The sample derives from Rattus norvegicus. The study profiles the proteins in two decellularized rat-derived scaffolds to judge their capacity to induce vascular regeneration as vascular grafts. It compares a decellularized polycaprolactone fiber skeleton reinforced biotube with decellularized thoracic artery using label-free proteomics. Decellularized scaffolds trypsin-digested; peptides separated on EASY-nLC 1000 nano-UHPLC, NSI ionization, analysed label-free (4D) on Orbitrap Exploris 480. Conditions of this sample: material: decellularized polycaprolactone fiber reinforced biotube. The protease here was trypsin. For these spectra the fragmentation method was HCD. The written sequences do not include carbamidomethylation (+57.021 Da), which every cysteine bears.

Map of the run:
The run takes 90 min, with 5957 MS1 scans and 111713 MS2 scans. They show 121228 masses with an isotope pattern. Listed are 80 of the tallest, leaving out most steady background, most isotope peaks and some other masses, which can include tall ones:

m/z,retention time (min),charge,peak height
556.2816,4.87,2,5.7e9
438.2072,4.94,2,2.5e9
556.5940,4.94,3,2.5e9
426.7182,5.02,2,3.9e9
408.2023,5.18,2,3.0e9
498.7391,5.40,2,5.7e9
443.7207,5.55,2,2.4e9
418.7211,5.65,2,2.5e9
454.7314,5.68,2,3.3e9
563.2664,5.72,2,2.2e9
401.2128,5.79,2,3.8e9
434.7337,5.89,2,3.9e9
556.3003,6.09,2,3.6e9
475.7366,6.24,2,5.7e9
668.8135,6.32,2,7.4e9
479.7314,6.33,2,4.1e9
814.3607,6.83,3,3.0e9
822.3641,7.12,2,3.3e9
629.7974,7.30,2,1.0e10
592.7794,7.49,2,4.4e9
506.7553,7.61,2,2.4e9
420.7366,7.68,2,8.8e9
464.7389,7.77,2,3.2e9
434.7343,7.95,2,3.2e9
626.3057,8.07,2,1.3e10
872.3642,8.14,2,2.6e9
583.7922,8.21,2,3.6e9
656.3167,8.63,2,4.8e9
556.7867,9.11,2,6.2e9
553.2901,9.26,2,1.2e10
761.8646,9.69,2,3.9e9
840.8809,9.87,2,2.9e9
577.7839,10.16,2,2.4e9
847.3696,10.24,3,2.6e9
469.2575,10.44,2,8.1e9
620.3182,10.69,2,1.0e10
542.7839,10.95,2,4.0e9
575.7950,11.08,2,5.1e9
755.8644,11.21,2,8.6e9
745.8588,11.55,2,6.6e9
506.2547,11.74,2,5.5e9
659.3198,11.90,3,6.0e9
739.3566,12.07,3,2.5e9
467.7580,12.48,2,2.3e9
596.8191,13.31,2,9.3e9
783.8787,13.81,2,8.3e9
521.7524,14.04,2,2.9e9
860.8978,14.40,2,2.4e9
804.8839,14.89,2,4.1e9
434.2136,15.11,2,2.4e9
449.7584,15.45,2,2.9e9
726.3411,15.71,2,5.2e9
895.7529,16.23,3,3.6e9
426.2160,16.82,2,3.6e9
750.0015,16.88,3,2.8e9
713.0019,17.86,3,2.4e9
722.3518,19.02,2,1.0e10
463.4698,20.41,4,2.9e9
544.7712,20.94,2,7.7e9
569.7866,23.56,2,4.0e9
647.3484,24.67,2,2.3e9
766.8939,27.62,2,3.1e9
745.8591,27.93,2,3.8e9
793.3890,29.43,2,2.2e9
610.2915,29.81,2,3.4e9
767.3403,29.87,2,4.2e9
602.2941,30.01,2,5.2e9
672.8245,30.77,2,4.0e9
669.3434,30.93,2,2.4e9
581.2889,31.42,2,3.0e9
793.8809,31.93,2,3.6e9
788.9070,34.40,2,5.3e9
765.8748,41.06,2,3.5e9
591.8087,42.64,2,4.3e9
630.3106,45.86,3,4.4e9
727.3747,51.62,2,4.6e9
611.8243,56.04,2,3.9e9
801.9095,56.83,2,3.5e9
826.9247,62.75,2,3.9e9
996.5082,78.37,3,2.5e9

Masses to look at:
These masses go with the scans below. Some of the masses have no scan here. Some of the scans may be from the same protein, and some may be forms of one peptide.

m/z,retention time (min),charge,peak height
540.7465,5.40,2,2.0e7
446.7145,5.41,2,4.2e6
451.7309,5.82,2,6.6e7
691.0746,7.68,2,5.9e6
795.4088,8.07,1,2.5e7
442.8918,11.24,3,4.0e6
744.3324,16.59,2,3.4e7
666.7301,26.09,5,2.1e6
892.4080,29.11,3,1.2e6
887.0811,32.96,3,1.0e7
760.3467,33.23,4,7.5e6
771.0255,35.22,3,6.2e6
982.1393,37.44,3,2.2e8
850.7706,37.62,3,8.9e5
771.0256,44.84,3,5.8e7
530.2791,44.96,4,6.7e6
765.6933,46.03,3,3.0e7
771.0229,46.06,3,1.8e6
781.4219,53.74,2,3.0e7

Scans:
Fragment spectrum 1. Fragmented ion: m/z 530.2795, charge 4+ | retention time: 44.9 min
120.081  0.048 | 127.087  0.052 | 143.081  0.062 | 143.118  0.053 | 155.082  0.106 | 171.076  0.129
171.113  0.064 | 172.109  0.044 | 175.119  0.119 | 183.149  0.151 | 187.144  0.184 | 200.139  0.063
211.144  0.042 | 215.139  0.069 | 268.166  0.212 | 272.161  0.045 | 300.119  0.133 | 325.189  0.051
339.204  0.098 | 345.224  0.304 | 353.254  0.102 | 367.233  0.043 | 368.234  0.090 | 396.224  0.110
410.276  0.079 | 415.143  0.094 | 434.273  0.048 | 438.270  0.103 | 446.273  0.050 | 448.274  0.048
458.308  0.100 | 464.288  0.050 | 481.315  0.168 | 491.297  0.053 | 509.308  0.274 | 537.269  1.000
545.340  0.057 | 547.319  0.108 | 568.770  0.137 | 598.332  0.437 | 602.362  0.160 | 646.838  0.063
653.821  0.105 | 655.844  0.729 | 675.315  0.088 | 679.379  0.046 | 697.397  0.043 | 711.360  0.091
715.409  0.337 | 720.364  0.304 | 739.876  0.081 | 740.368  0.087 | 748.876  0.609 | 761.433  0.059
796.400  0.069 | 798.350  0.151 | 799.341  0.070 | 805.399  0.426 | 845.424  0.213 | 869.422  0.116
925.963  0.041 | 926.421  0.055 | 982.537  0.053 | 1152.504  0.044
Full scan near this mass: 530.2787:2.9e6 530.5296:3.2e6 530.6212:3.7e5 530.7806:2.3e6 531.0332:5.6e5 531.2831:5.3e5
Candidates, best first:
  LGPLGAP(ox)GEDGRP(ox)GPP(ox)GSIGIR, 0.75
  something unlisted, 0.25
Protein: Collagen type V alpha 2 chain (Col5a2, A0A8I6GEX8), if the peptide is right
Labelled peaks:
127.087: int(GP-CO)
143.081: int(P(ox)G-CO)
143.118: a2
155.082: int(GP)
171.076: int(P(ox)G)
171.113: b2
175.119: y1
183.149: int(PL-CO)
211.144: int(PL)
268.166: b3
300.119: int(P(ox)GE)
325.189: int(GPLG)
339.204: int(PLGA)
345.224: y3
410.276: a5
415.143: int(P(ox)GED)
438.270: b5
458.308: y4
481.315: a6
491.297: b6-H2O
509.308: b6
537.269: y16+++
545.340: y5
598.332: y12++
602.362: y6
646.838: y13-H2O++
653.821: b14++
655.844: y13++
679.379: b8
697.397: y7-H2O
711.360: y14-H2O++
715.409: y7
720.364: y14++
739.876: y15-H2O++
740.368: y15-NH3++
748.876: y15++
796.400: y16-H2O++
805.399: y16++
869.422: y18++
925.963: y19++
982.537: y10

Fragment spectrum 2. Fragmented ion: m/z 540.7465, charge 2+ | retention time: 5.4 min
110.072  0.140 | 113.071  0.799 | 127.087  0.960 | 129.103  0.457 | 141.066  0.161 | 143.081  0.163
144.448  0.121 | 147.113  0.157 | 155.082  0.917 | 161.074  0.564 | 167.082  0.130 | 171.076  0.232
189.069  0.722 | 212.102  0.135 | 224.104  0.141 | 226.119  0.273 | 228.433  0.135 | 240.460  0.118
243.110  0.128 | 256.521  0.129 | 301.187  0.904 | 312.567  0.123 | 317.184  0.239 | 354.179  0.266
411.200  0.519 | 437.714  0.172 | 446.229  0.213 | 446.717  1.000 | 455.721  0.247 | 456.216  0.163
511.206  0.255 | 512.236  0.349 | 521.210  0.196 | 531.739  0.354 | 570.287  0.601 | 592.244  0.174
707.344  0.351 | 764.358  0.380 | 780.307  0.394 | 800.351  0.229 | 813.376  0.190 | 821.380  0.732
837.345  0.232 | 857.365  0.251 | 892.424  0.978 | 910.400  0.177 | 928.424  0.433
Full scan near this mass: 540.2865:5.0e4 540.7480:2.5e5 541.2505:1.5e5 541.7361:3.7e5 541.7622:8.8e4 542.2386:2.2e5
Candidates, best first:
  GMAGGHGPDGPK, 0.99
Protein: Collagen type V alpha 2 chain (Col5a2, A0A8I6GEX8)
Labelled peaks:
110.072: immonium H
127.087: int(GP-CO)
129.103: y1-H2O
147.113: y1
155.082: int(GP)
161.074: a2
189.069: b2
301.187: y3
354.179: y7++
411.200: y9++
437.714: y10-H2O++
446.717: y10++
511.206: b6
512.236: y11++
531.739: parent-H2O++
570.287: y6
707.344: y7
764.358: y8
780.307: b9
821.380: y9
892.424: y10

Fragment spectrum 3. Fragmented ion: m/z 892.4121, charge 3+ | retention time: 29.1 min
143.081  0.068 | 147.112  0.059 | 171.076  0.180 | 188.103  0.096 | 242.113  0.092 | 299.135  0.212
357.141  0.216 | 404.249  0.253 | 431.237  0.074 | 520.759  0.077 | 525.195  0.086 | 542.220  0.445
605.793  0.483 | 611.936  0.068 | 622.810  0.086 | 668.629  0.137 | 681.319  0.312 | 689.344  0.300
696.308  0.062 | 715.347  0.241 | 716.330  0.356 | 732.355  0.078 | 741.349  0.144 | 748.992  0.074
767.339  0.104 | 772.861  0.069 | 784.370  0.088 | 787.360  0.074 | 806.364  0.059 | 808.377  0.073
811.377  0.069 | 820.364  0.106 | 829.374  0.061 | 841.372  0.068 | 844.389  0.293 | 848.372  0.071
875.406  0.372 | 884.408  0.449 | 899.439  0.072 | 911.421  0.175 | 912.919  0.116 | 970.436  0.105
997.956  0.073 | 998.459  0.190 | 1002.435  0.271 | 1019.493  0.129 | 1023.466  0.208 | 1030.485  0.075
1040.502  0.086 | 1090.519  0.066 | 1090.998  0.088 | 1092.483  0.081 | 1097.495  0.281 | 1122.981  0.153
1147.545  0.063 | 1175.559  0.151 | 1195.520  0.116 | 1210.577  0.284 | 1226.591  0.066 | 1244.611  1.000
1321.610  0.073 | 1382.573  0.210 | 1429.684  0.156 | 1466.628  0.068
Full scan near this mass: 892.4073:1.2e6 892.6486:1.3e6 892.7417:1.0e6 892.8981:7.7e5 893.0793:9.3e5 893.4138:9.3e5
Candidates, best first:
  GDP(ox)GPAGLP(ox)GSQGAP(ox)GTP(ox)GPVGAP(ox)GDAGQR, 0.35
  something unlisted, 0.65
Protein: Collagen type V alpha 2 chain (Col5a2, A0A8I6GEX8), if the peptide is right
Labelled peaks:
242.113: int(GAP(ox))
299.135: int(GAP(ox)G)
357.141: int(AP(ox)GD)
431.237: y4
520.759: y11++
542.220: int(P(ox)GDAGQ)
605.793: y13++
681.319: b8
716.330: y7
741.349: y16++
787.360: y8
844.389: y9
912.919: y20++
997.956: y22++
1040.502: y11
1210.577: y13

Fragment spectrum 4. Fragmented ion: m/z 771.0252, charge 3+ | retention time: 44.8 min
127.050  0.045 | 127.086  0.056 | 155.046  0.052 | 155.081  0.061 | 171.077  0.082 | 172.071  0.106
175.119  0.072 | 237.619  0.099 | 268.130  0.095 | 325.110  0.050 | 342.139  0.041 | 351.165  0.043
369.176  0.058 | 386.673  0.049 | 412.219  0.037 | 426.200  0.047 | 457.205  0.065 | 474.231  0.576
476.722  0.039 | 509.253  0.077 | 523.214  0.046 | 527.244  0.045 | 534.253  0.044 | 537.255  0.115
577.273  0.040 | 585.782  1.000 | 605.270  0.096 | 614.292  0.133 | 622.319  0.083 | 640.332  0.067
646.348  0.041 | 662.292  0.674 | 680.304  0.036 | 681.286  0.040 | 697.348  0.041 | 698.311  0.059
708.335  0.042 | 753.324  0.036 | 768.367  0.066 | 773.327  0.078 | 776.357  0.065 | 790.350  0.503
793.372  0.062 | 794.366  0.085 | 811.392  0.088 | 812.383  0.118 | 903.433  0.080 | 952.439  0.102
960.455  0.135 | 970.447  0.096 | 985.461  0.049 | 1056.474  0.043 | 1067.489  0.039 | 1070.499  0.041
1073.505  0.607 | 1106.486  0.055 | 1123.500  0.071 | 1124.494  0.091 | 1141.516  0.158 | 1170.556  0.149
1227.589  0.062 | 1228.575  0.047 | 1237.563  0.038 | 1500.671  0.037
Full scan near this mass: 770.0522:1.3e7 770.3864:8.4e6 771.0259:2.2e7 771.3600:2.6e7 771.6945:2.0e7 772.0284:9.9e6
Candidates, best first:
  GNP(ox)GPTGTIGDTGPP(ox)GLQGMP(ox)GER, 0.75
  something unlisted, 0.25
Protein: Collagen type V alpha 2 chain (Col5a2, A0A8I6GEX8), if the peptide is right
Labelled peaks:
127.086: int(GP-CO)
155.046: b2-NH3
155.081: int(GP)
171.077: int(P(ox)G)
172.071: b2
175.119: y1
237.619: y4++
268.130: int(P(ox)GP)
325.110: b4-NH3
342.139: b4
369.176: int(P(ox)GPT)
386.673: y7-H2O++
412.219: int(P(ox)GLQ)
426.200: int(P(ox)GPTG)
457.205: y4-NH3
474.231: y4
523.214: b6-NH3
527.244: int(P(ox)GPTGT)
537.255: y10++
577.273: y11-NH3++
585.782: y11++
605.270: y5
614.292: y12++
662.292: y6
680.304: b8-H2O
681.286: b8-NH3
698.311: b8
773.327: y7-NH3
790.350: y7
794.366: b9-NH3
811.392: b9
903.433: y8
960.455: y9
985.461: y20++
1056.474: y10-NH3
1070.499: y22++
1073.505: y10
1123.500: b13-H2O
1124.494: b13-NH3
1141.516: b13
1170.556: y11
1500.671: y15

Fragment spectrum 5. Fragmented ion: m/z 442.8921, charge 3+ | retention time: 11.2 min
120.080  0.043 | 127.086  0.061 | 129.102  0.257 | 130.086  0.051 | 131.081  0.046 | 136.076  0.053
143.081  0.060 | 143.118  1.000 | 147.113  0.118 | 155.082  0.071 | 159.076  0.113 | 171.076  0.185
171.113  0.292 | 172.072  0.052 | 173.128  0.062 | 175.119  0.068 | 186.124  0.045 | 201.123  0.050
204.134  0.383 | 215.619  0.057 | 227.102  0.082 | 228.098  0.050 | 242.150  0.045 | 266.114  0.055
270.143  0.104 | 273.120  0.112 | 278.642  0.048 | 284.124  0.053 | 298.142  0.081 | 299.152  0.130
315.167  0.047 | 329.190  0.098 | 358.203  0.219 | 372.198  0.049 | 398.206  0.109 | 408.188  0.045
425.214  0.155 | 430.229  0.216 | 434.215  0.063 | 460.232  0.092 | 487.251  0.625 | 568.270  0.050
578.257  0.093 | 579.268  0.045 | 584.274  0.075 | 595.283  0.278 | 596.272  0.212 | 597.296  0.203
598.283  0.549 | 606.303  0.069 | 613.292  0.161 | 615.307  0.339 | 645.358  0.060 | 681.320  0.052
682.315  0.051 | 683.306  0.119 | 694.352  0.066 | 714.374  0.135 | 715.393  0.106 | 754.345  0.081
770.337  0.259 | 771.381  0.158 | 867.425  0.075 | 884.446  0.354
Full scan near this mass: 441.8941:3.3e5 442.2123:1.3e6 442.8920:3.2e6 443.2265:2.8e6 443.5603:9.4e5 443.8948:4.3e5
Candidates, best first:
  GLTGNP(ox)GVQGPEGK, 0.75
  something unlisted, 0.25
Protein: Collagen type V alpha 2 chain (Col5a2, A0A8I6GEX8), if the peptide is right
Labelled peaks:
127.086: int(GP-CO)
129.102: y1-H2O
130.086: y1-NH3
131.081: int(TG-CO)
143.081: int(P(ox)G-CO)
143.118: a2
147.113: y1
155.082: int(GP)
159.076: int(TG)
171.076: int(P(ox)G)
171.113: b2
172.072: int(GN)
186.124: y2-H2O
204.134: y2
215.619: y4++
227.102: int(PE)
228.098: int(NP(ox))
266.114: int(GPE-H2O)
270.143: int(P(ox)GV)
273.120: int(TGN)
284.124: int(GPE)
299.152: y6-H2O++
315.167: y3-H2O
398.206: int(P(ox)GVQ)
425.214: b5-H2O
430.229: y4
434.215: y9-NH3++
487.251: y5
595.283: b7-H2O
596.272: b7-NH3
597.296: y6-H2O
598.283: y6-NH3
613.292: b7
615.307: y6
694.352: b8-H2O
714.374: y7
867.425: y9-NH3
884.446: y9

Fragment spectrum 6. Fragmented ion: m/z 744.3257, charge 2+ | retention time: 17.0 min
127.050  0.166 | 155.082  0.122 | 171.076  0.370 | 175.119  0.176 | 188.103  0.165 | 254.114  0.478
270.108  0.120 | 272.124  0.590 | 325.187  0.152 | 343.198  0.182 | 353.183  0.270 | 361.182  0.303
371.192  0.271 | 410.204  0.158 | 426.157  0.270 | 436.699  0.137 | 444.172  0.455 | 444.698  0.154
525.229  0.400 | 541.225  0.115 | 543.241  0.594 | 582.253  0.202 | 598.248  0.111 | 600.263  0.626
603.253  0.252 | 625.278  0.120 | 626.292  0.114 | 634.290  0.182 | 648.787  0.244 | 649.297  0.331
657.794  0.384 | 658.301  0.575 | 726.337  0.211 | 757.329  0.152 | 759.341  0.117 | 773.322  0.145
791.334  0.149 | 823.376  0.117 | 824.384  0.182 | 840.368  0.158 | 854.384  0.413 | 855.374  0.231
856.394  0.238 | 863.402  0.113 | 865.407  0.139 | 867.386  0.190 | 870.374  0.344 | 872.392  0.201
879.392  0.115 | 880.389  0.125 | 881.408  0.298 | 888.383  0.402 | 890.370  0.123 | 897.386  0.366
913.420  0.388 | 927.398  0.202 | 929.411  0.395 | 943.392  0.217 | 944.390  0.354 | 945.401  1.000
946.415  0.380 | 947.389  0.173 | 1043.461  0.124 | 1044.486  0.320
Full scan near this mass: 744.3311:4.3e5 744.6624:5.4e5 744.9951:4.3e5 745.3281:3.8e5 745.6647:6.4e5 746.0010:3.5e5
Candidates, best first:
  GDP(ox)GTVGPP(ox)GP(ox)M(ox)GER, 0.65
  something unlisted, 0.35
Protein: Collagen type V alpha 2 chain (Col5a2, A0A8I6GEX8), if the peptide is right
Labelled peaks:
155.082: int(GP)
171.076: int(P(ox)G)
175.119: y1
254.114: int(P(ox)GT-H2O)
272.124: int(P(ox)GT)
361.182: y3
371.192: int(P(ox)GTV)
426.157: b5-H2O
444.172: b5
444.698: y8++
525.229: b6-H2O
543.241: b6
582.253: b7-H2O
600.263: b7
603.253: y5-H2O
649.297: y13-H2O++
658.301: y13++
773.322: y7-H2O
791.334: y7
824.384: y8-CH4SO
867.386: b10
870.374: y8-H2O
881.408: y9-CH4SO
888.383: y8
927.398: y9-H2O
945.401: y9
1044.486: y10

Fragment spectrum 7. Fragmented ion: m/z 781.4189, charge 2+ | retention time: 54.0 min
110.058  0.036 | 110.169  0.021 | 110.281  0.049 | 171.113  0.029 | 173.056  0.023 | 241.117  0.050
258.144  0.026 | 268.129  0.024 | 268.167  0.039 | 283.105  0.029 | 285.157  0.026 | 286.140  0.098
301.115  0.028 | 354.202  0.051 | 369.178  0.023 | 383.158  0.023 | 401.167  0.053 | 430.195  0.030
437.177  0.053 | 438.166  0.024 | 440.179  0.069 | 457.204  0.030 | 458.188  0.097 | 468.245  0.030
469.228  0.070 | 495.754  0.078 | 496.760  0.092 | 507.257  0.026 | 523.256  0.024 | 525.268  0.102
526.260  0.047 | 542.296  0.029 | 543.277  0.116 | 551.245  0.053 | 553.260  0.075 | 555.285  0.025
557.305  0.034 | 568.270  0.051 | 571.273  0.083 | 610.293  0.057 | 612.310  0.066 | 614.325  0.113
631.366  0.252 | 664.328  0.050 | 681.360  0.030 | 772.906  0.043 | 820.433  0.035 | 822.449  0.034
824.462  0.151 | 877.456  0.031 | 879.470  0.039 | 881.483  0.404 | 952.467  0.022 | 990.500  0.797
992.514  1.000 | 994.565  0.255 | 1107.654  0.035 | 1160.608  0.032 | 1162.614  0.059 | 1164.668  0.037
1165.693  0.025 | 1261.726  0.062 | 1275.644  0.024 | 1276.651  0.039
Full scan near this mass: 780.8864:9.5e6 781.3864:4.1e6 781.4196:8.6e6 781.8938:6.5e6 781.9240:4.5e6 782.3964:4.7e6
Candidates, best first:
  EGNPGLLGPIGP(ox)P(ox)GVR, 0.70
  something unlisted, 0.30
Protein: Collagen type V alpha 2 chain (Col5a2, A0A8I6GEX8), if the peptide is right
Labelled peaks:
268.167: int(PGL)
283.105: b3-H2O
301.115: b3
437.177: b5-H2O
438.166: b5-NH3
551.245: b6-NH3
557.305: y5
568.270: b6
614.325: y6
631.366: y13++
664.328: b7-NH3
681.360: b7
772.906: parent-NH3++
824.462: y8
881.483: y9
994.565: y10
1107.654: y11
1164.668: y12
1261.726: y13

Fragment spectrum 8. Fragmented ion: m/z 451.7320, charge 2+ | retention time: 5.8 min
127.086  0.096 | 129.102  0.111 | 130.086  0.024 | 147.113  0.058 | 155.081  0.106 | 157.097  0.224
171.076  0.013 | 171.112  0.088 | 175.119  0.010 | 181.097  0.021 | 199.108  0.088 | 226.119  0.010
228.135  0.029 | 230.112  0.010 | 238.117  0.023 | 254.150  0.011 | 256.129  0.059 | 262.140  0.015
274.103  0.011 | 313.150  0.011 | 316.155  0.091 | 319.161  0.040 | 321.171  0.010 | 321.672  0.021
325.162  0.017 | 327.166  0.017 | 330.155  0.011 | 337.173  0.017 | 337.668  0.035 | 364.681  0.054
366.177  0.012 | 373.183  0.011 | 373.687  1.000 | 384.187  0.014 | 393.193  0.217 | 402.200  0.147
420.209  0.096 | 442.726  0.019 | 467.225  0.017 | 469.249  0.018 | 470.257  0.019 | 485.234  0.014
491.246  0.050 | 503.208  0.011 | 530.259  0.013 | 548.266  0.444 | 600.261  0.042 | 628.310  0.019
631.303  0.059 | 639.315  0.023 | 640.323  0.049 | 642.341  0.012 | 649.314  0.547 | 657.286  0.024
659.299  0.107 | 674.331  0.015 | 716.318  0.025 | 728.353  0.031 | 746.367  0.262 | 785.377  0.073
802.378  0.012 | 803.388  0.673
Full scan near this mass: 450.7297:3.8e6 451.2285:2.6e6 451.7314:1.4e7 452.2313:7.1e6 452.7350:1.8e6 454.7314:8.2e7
Candidates, best first:
  VGPTGATGDK, 0.99
Protein: Collagen type V alpha 2 chain (Col5a2, A0A8I6GEX8)
Labelled peaks:
127.086: int(GP-CO)
129.102: a2
130.086: y1-NH3
147.113: y1
155.081: int(GP)
157.097: b2
171.112: int(PT-CO)
181.097: int(PT-H2O)
199.108: int(PT)
230.112: int(TGA)
238.117: int(GPT-H2O)
254.150: b3
256.129: int(GPT)
262.140: y2
274.103: int(TGD)
313.150: int(GPTG)
316.155: y7-H2O++
319.161: y3
325.162: y7++
327.166: int(PTGA)
364.681: y8-H2O++
373.687: y8++
393.193: y9-H2O++
402.200: y9++
420.209: y4
442.726: parent-H2O++
485.234: int(PTGATG)
491.246: y5
530.259: y6-H2O
548.266: y6
631.303: y7-H2O
649.314: y7
728.353: y8-H2O
746.367: y8
785.377: y9-H2O
803.388: y9

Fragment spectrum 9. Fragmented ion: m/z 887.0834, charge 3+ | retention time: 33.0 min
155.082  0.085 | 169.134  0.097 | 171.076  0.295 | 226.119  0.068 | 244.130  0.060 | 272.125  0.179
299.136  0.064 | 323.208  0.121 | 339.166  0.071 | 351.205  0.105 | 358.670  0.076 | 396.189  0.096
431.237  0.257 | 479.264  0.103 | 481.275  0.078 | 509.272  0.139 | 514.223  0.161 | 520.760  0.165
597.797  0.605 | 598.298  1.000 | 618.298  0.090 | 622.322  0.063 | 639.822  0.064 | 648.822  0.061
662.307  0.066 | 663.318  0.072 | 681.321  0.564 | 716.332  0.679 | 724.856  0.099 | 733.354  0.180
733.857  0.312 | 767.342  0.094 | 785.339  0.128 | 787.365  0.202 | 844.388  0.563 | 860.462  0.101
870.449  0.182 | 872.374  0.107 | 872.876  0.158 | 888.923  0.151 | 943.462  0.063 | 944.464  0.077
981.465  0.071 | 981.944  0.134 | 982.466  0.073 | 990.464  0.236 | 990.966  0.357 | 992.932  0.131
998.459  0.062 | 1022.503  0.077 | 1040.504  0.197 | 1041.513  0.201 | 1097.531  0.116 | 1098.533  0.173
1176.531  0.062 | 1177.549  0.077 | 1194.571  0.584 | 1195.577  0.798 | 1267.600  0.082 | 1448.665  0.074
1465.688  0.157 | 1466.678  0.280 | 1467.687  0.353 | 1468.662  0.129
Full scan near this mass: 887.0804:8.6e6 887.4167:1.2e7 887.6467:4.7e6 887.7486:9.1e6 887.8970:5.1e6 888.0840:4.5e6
Candidates, best first:
  GDP(ox)GPAGLP(ox)GSQGAP(ox)GTPGPVGAP(ox)GDAGQR, 0.35
  something unlisted, 0.65
Protein: Collagen type V alpha 2 chain (Col5a2, A0A8I6GEX8), if the peptide is right
Labelled peaks:
155.082: int(GP)
171.076: int(P(ox)G)
226.119: int(GPA)
272.125: int(P(ox)GT)
299.136: int(GAP(ox)G)
339.166: int(P(ox)GPA)
351.205: int(PGPV)
358.670: y7++
396.189: int(P(ox)GPAG)
431.237: y4
479.264: int(PGPVGA)
509.272: int(P(ox)GPAGL)
514.223: int(P(ox)GSQGA)
520.760: y11++
597.797: y13++
663.318: b8-H2O
681.321: b8
716.332: y7
733.354: y16++
733.857: y16++ isotope
787.365: y8
844.388: y9
943.462: y10
1022.503: y11-H2O
1040.504: y11
1041.513: y11 isotope
1097.531: y12
1176.531: b14-H2O
1177.549: y13-NH3
1194.571: y13
1195.577: y13 isotope
1448.665: y16-NH3
1465.688: y16

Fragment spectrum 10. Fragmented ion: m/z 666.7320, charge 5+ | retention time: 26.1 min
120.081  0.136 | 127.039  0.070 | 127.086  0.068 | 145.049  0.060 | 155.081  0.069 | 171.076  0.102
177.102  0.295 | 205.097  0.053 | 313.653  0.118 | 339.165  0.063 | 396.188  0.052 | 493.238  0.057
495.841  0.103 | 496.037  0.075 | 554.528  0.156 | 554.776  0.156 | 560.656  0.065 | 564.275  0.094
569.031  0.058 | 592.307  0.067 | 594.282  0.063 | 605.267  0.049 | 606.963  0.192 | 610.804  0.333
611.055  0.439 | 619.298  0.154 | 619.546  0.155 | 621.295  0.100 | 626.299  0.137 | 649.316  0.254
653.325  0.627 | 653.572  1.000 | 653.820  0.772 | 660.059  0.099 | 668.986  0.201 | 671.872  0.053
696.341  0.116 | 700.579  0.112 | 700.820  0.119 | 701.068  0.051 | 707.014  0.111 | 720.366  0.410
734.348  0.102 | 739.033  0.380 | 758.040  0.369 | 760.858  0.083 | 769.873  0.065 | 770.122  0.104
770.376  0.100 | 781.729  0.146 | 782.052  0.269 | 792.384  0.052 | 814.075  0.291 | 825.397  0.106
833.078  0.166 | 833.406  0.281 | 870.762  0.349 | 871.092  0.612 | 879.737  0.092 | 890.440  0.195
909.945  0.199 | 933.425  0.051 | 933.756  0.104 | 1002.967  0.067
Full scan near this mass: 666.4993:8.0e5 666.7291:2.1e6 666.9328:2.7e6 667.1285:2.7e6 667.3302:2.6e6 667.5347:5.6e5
Candidates, best first:
  VGPP(ox)GPAGAP(ox)GPAGPIGEP(ox)GKEGPP(ox)GLRGDP(ox)GSHGR, 0.35
  something unlisted, 0.65
Protein: Collagen type V alpha 2 chain (Col5a2, A0A8I6GEX8), if the peptide is right
Labelled peaks:
313.653: y6++
339.165: int(P(ox)GPA)
396.188: int(P(ox)GPAG)
493.238: int(PP(ox)GPAG)
592.307: b7
606.963: y18+++
619.298: y12++
626.299: y6
668.986: y20+++
696.341: y14++
720.366: b9
739.033: y22+++
758.040: y23+++
760.858: y15++
781.729: y24+++
814.075: y25+++
833.078: y26+++
833.406: b10
870.762: y27+++
871.092: y27+++ isotope
890.440: b11
909.945: y18++
1002.967: y20++

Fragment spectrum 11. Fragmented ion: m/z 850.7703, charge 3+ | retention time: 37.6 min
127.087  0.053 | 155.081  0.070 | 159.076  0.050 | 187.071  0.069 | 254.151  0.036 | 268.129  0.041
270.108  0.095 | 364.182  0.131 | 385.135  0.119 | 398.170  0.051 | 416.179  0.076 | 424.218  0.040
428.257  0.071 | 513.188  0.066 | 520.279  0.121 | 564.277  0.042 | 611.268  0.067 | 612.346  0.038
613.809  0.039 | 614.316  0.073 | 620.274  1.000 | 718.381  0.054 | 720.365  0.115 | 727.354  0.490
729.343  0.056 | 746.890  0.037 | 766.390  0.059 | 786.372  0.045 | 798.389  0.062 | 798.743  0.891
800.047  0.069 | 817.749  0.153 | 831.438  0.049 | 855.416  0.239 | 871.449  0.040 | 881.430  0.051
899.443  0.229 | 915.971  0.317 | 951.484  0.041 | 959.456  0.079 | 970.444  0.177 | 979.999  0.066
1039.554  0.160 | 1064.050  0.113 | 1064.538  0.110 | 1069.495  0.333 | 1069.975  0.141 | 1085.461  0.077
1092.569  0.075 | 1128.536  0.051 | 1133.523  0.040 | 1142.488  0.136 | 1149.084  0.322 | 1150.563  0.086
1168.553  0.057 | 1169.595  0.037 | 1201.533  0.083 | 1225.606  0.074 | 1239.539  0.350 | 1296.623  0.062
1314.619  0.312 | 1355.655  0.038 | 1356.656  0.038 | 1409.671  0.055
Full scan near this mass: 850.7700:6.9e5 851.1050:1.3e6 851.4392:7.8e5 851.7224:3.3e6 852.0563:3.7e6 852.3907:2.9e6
Candidates, best first:
  VGPP(ox)GPAGAP(ox)GPAGPIGEP(ox)GKEGPP(ox)GLR, 0.35
  something unlisted, 0.65
Protein: Collagen type V alpha 2 chain (Col5a2, A0A8I6GEX8), if the peptide is right
Labelled peaks:
254.151: b3
268.129: int(GPP(ox))
424.218: b5
520.279: y10++
612.346: y6
718.381: y14++
720.365: b9
746.890: y15++
766.390: y25+++
798.743: y26+++
817.749: y27+++
915.971: y19++
951.484: y20++
979.999: y21++
1039.554: y10
1064.050: y23++
1092.569: y24++
1149.084: y25++
1225.606: y12

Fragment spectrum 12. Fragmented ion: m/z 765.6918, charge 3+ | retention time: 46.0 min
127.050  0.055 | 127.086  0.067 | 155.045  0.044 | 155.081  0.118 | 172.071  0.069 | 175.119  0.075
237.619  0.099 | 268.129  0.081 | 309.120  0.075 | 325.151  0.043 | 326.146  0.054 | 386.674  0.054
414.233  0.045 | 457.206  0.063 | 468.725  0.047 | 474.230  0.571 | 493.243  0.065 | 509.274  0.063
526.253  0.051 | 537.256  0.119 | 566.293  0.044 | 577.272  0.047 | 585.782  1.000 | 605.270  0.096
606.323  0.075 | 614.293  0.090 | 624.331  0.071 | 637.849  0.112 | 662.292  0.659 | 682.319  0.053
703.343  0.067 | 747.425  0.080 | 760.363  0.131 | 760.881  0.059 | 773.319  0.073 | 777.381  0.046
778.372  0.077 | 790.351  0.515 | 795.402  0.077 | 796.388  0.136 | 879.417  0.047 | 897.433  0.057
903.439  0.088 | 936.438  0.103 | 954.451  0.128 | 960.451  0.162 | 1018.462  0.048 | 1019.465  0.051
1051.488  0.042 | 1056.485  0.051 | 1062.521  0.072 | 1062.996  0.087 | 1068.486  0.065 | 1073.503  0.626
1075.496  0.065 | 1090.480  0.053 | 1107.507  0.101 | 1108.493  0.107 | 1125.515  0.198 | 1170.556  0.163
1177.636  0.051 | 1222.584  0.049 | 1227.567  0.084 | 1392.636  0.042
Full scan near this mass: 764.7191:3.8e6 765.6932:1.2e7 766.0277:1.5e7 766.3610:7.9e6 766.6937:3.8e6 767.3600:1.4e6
Candidates, best first:
  GNPGPTGTIGDTGPP(ox)GLQGMP(ox)GER, 0.75
  something unlisted, 0.25
Protein: Collagen type V alpha 2 chain (Col5a2, A0A8I6GEX8), if the peptide is right
Labelled peaks:
127.086: int(PG-CO)
155.045: b2-NH3
155.081: int(PG)
172.071: b2
175.119: y1
237.619: y4++
268.129: int(GPP(ox))
309.120: b4-NH3
325.151: int(GPP(ox)G)
326.146: b4
386.674: y7-H2O++
457.206: y4-NH3
474.230: y4
509.274: int(PP(ox)GLQ)
537.256: y10++
566.293: int(PP(ox)GLQG)
577.272: y11-NH3++
585.782: y11++
605.270: y5
614.293: y12++
662.292: y6
682.319: b8
773.319: y7-NH3
777.381: b9-H2O
778.372: b9-NH3
790.351: y7
795.402: b9
903.439: y8
960.451: y9
1056.485: y10-NH3
1068.486: b12
1073.503: y10
1107.507: b13-H2O
1108.493: b13-NH3
1125.515: b13
1170.556: y11
1227.567: y12
1392.636: b16

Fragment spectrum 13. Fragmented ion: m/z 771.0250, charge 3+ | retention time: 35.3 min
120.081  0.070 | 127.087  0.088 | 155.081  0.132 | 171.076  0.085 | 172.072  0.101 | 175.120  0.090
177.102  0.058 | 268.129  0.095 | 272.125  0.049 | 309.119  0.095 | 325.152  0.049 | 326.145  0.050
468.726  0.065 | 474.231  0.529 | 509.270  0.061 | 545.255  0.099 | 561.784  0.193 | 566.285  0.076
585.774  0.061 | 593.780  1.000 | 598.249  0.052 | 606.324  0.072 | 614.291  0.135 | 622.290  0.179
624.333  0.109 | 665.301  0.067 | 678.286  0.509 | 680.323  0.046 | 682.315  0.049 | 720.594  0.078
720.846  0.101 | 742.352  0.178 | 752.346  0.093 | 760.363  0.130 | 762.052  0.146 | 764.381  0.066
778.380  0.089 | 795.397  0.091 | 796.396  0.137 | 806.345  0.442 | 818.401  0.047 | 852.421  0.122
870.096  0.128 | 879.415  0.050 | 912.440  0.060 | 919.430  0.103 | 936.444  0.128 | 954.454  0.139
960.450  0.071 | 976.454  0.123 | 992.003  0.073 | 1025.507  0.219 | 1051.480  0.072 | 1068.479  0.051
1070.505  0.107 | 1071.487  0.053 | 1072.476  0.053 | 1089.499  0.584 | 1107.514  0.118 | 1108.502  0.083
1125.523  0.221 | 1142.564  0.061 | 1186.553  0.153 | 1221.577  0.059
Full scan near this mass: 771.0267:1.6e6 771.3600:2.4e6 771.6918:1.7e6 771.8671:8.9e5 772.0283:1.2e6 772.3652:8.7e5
Candidates, best first:
  GNPGPTGTIGDTGPP(ox)GLQGM(ox)P(ox)GER, 0.75
  something unlisted, 0.25
Protein: Collagen type V alpha 2 chain (Col5a2, A0A8I6GEX8), if the peptide is right
Labelled peaks:
127.087: int(PG-CO)
155.081: int(PG)
171.076: int(P(ox)G)
172.072: b2
175.120: y1
268.129: int(GPP(ox))
309.119: b4-NH3
325.152: int(GPP(ox)G)
326.145: b4
474.231: y4
509.270: int(PP(ox)GLQ)
545.255: y10++
561.784: y11-CH4SO++
593.780: y11++
614.291: y6-CH4SO
622.290: y12++
678.286: y6
682.315: b8
742.352: y7-CH4SO
778.380: b9-NH3
795.397: b9
806.345: y7
852.421: b10
919.430: y8
976.454: y9
1025.507: y10-CH4SO
1070.505: y22++
1071.487: y10-H2O
1072.476: y10-NH3
1089.499: y10
1107.514: b13-H2O
1125.523: b13
1186.553: y11

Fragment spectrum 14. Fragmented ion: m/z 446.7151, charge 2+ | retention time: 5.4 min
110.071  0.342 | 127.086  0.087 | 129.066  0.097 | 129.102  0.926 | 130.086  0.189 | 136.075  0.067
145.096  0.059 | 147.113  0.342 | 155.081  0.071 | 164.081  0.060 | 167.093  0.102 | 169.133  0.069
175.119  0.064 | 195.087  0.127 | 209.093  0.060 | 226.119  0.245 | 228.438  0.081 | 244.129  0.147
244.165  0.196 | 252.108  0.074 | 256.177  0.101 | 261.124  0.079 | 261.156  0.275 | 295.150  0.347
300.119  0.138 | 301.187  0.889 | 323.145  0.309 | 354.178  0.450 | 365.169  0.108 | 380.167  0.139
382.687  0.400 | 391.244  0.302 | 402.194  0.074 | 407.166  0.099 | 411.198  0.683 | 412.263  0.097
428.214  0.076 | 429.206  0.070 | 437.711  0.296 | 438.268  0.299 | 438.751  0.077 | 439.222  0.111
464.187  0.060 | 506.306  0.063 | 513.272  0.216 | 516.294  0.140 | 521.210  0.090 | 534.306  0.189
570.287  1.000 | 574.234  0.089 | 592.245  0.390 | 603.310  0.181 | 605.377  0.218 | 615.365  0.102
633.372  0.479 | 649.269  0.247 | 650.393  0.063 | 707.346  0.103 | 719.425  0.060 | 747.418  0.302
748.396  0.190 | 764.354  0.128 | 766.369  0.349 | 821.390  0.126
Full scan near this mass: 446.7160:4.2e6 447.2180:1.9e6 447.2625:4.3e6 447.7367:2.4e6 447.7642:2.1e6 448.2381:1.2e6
Against scan 2, this peptide measures about 188.06 Da lighter. The two peak together, so the shorter may have broken off the longer in the ion source. The peaks in common include scan 2's y1, y3, y6, y7, y7++, y9 and y9++. Moved by the same mass: that scan's b6 to 323.145 (b4 here), b9 to 592.245 (b7 here).
Candidates, best first:
  AGGHGPDGPK, 0.99
Protein: Collagen type V alpha 2 chain (Col5a2, A0A8I6GEX8)
Labelled peaks:
110.071: immonium H
127.086: int(GP-CO)
129.066: b2
129.102: y1-H2O
130.086: y1-NH3
147.113: y1
155.081: int(GP)
167.093: int(GH-CO)
195.087: int(GH)
244.165: y2
252.108: int(GGH)
295.150: a4
301.187: y3
323.145: b4
354.178: y7++
380.167: b5
382.687: y8++
402.194: y9-H2O++
407.166: int(HGPD)
411.198: y9++
437.711: parent-H2O++
570.287: y6
574.234: b7-H2O
592.245: b7
649.269: b8
707.346: y7
821.390: y9

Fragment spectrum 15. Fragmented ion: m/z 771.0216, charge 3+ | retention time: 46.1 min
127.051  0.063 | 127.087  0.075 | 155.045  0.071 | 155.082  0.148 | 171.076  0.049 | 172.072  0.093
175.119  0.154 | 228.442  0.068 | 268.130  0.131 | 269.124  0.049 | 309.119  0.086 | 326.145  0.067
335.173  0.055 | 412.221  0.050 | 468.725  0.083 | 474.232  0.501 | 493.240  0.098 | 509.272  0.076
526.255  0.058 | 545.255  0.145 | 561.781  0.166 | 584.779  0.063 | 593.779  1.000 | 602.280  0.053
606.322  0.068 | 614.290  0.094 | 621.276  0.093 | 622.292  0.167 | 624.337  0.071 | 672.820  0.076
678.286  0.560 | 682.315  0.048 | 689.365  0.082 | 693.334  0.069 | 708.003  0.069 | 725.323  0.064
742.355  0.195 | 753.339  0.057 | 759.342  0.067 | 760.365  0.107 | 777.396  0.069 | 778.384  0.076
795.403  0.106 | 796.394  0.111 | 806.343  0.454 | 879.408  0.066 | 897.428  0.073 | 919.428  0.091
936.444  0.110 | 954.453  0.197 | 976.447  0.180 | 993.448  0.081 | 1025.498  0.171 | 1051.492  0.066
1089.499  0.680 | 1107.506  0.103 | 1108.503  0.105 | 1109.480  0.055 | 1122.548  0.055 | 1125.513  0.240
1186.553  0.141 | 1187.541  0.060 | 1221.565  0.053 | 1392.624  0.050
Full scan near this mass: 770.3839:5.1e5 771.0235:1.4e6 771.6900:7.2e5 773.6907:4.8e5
Candidates, best first:
  GNPGPTGTIGDTGPP(ox)GLQGM(ox)P(ox)GER, 0.75
  something unlisted, 0.25
Protein: Collagen type V alpha 2 chain (Col5a2, A0A8I6GEX8), if the peptide is right
Labelled peaks:
127.087: int(PG-CO)
155.045: b2-NH3
155.082: int(PG)
171.076: int(P(ox)G)
172.072: b2
175.119: y1
268.130: int(GPP(ox))
269.124: b3
309.119: b4-NH3
326.145: b4
412.221: int(P(ox)GLQ)
474.232: y4
509.272: int(PP(ox)GLQ)
545.255: y10++
561.781: y11-CH4SO++
584.779: y11-H2O++
593.779: y11++
614.290: y6-CH4SO
621.276: y5
622.292: y12++
672.820: y13++
678.286: y6
682.315: b8
777.396: b9-H2O
778.384: b9-NH3
795.403: b9
806.343: y7
919.428: y8
976.447: y9
993.448: y20++
1025.498: y10-CH4SO
1089.499: y10
1107.506: b13-H2O
1108.503: b13-NH3
1122.548: y11-CH4SO
1125.513: b13
1186.553: y11
1392.624: b16

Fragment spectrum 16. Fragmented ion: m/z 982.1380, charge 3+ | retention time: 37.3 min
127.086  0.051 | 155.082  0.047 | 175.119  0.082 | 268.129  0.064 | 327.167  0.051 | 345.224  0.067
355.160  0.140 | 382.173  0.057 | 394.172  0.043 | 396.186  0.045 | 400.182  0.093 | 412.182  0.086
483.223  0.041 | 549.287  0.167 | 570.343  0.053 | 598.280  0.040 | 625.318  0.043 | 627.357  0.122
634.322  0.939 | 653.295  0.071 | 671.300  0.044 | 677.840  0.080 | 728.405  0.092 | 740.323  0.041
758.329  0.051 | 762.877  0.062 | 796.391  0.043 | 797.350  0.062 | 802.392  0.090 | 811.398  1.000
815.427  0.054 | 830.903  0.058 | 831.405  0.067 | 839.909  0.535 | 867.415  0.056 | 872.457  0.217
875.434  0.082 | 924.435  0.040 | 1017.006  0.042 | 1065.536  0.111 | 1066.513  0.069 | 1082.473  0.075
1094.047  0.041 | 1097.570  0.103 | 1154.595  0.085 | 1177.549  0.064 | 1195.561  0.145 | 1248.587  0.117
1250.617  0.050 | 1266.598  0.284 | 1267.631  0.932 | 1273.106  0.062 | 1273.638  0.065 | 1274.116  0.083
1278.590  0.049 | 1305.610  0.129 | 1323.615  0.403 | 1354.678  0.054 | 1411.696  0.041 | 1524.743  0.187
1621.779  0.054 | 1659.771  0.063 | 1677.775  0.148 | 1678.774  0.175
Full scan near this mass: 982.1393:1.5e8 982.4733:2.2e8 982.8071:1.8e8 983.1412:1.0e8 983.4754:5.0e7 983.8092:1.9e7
Candidates, best first:
  GPTGSP(ox)GTSGPP(ox)GLAGPP(ox)GSP(ox)GPQGSTGPQGIR, 0.70
  something unlisted, 0.30
Protein: Collagen type V alpha 2 chain (Col5a2, A0A8I6GEX8), if the peptide is right
Labelled peaks:
127.086: a2
155.082: b2
175.119: y1
268.129: int(GPP(ox))
345.224: y3
355.160: int(SGPP(ox))
382.173: b5-H2O
396.186: int(P(ox)GPQ)
400.182: b5
549.287: y11++
570.343: y5
625.318: y13-H2O++
627.357: y6
634.322: y13++
653.295: b8-H2O
671.300: b8
677.840: y14++
728.405: y7
740.323: b9-H2O
758.329: b9
762.877: y16++
797.350: b10-H2O
802.392: y17-H2O++
811.398: y17++
815.427: y8
830.903: y18-H2O++
831.405: y18-NH3++
839.909: y18++
872.457: y9
875.434: y19++
1017.006: y22++
1065.536: y23++
1082.473: b13
1094.047: y24++
1097.570: y11
1154.595: y12
1177.549: b14-H2O
1195.561: b14
1248.587: b15-H2O
1250.617: y13-NH3
1266.598: b15
1267.631: y13
1273.106: y28++
1305.610: b16-H2O
1323.615: b16
1354.678: y14
1411.696: y15
1524.743: y16
1621.779: y17
1659.771: b20-H2O
1677.775: b20
1678.774: b20 isotope

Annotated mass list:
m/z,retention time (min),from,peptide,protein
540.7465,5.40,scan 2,GMAGGHGPDGPK,Col5a2
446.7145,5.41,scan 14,AGGHGPDGPK,Col5a2
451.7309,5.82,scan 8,VGPTGATGDK,Col5a2
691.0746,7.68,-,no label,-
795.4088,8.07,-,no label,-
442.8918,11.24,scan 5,GLTGNP(ox)GVQGPEGK (uncertain),"Col5a2, if the peptide is right"
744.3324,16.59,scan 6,GDP(ox)GTVGPP(ox)GP(ox)M(ox)GER (uncertain),"Col5a2, if the peptide is right"
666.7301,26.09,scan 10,VGPP(ox)GPAGAP(ox)GPAGPIGEP(ox)GKEGPP(ox)GLRGDP(ox)GSHGR (only a guess),"Col5a2, if the peptide is right"
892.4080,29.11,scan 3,GDP(ox)GPAGLP(ox)GSQGAP(ox)GTP(ox)GPVGAP(ox)GDAGQR (only a guess),"Col5a2, if the peptide is right"
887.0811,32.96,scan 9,GDP(ox)GPAGLP(ox)GSQGAP(ox)GTPGPVGAP(ox)GDAGQR (only a guess),"Col5a2, if the peptide is right"
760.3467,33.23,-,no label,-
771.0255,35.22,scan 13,GNPGPTGTIGDTGPP(ox)GLQGM(ox)P(ox)GER (uncertain),"Col5a2, if the peptide is right"
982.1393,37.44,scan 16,GPTGSP(ox)GTSGPP(ox)GLAGPP(ox)GSP(ox)GPQGSTGPQGIR (uncertain),"Col5a2, if the peptide is right"
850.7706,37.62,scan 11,VGPP(ox)GPAGAP(ox)GPAGPIGEP(ox)GKEGPP(ox)GLR (only a guess),"Col5a2, if the peptide is right"
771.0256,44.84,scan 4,GNP(ox)GPTGTIGDTGPP(ox)GLQGMP(ox)GER (uncertain),"Col5a2, if the peptide is right"
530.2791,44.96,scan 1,LGPLGAP(ox)GEDGRP(ox)GPP(ox)GSIGIR (uncertain),"Col5a2, if the peptide is right"
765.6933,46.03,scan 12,GNPGPTGTIGDTGPP(ox)GLQGMP(ox)GER (uncertain),"Col5a2, if the peptide is right"
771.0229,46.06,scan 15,GNPGPTGTIGDTGPP(ox)GLQGM(ox)P(ox)GER (uncertain),"Col5a2, if the peptide is right"
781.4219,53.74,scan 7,EGNPGLLGPIGP(ox)P(ox)GVR (uncertain),"Col5a2, if the peptide is right"

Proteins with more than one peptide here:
- Scans 2, 8 and 14: 3 peptides of Collagen type V alpha 2 chain (Col5a2, A0A8I6GEX8). These scans cover residues 731-742 and 1018-1027 of its 1498 residues. Scans 1, 3, 4, 5, 6, 7, 9, 10, 11, 12, 13, 15 and 16 may belong here too.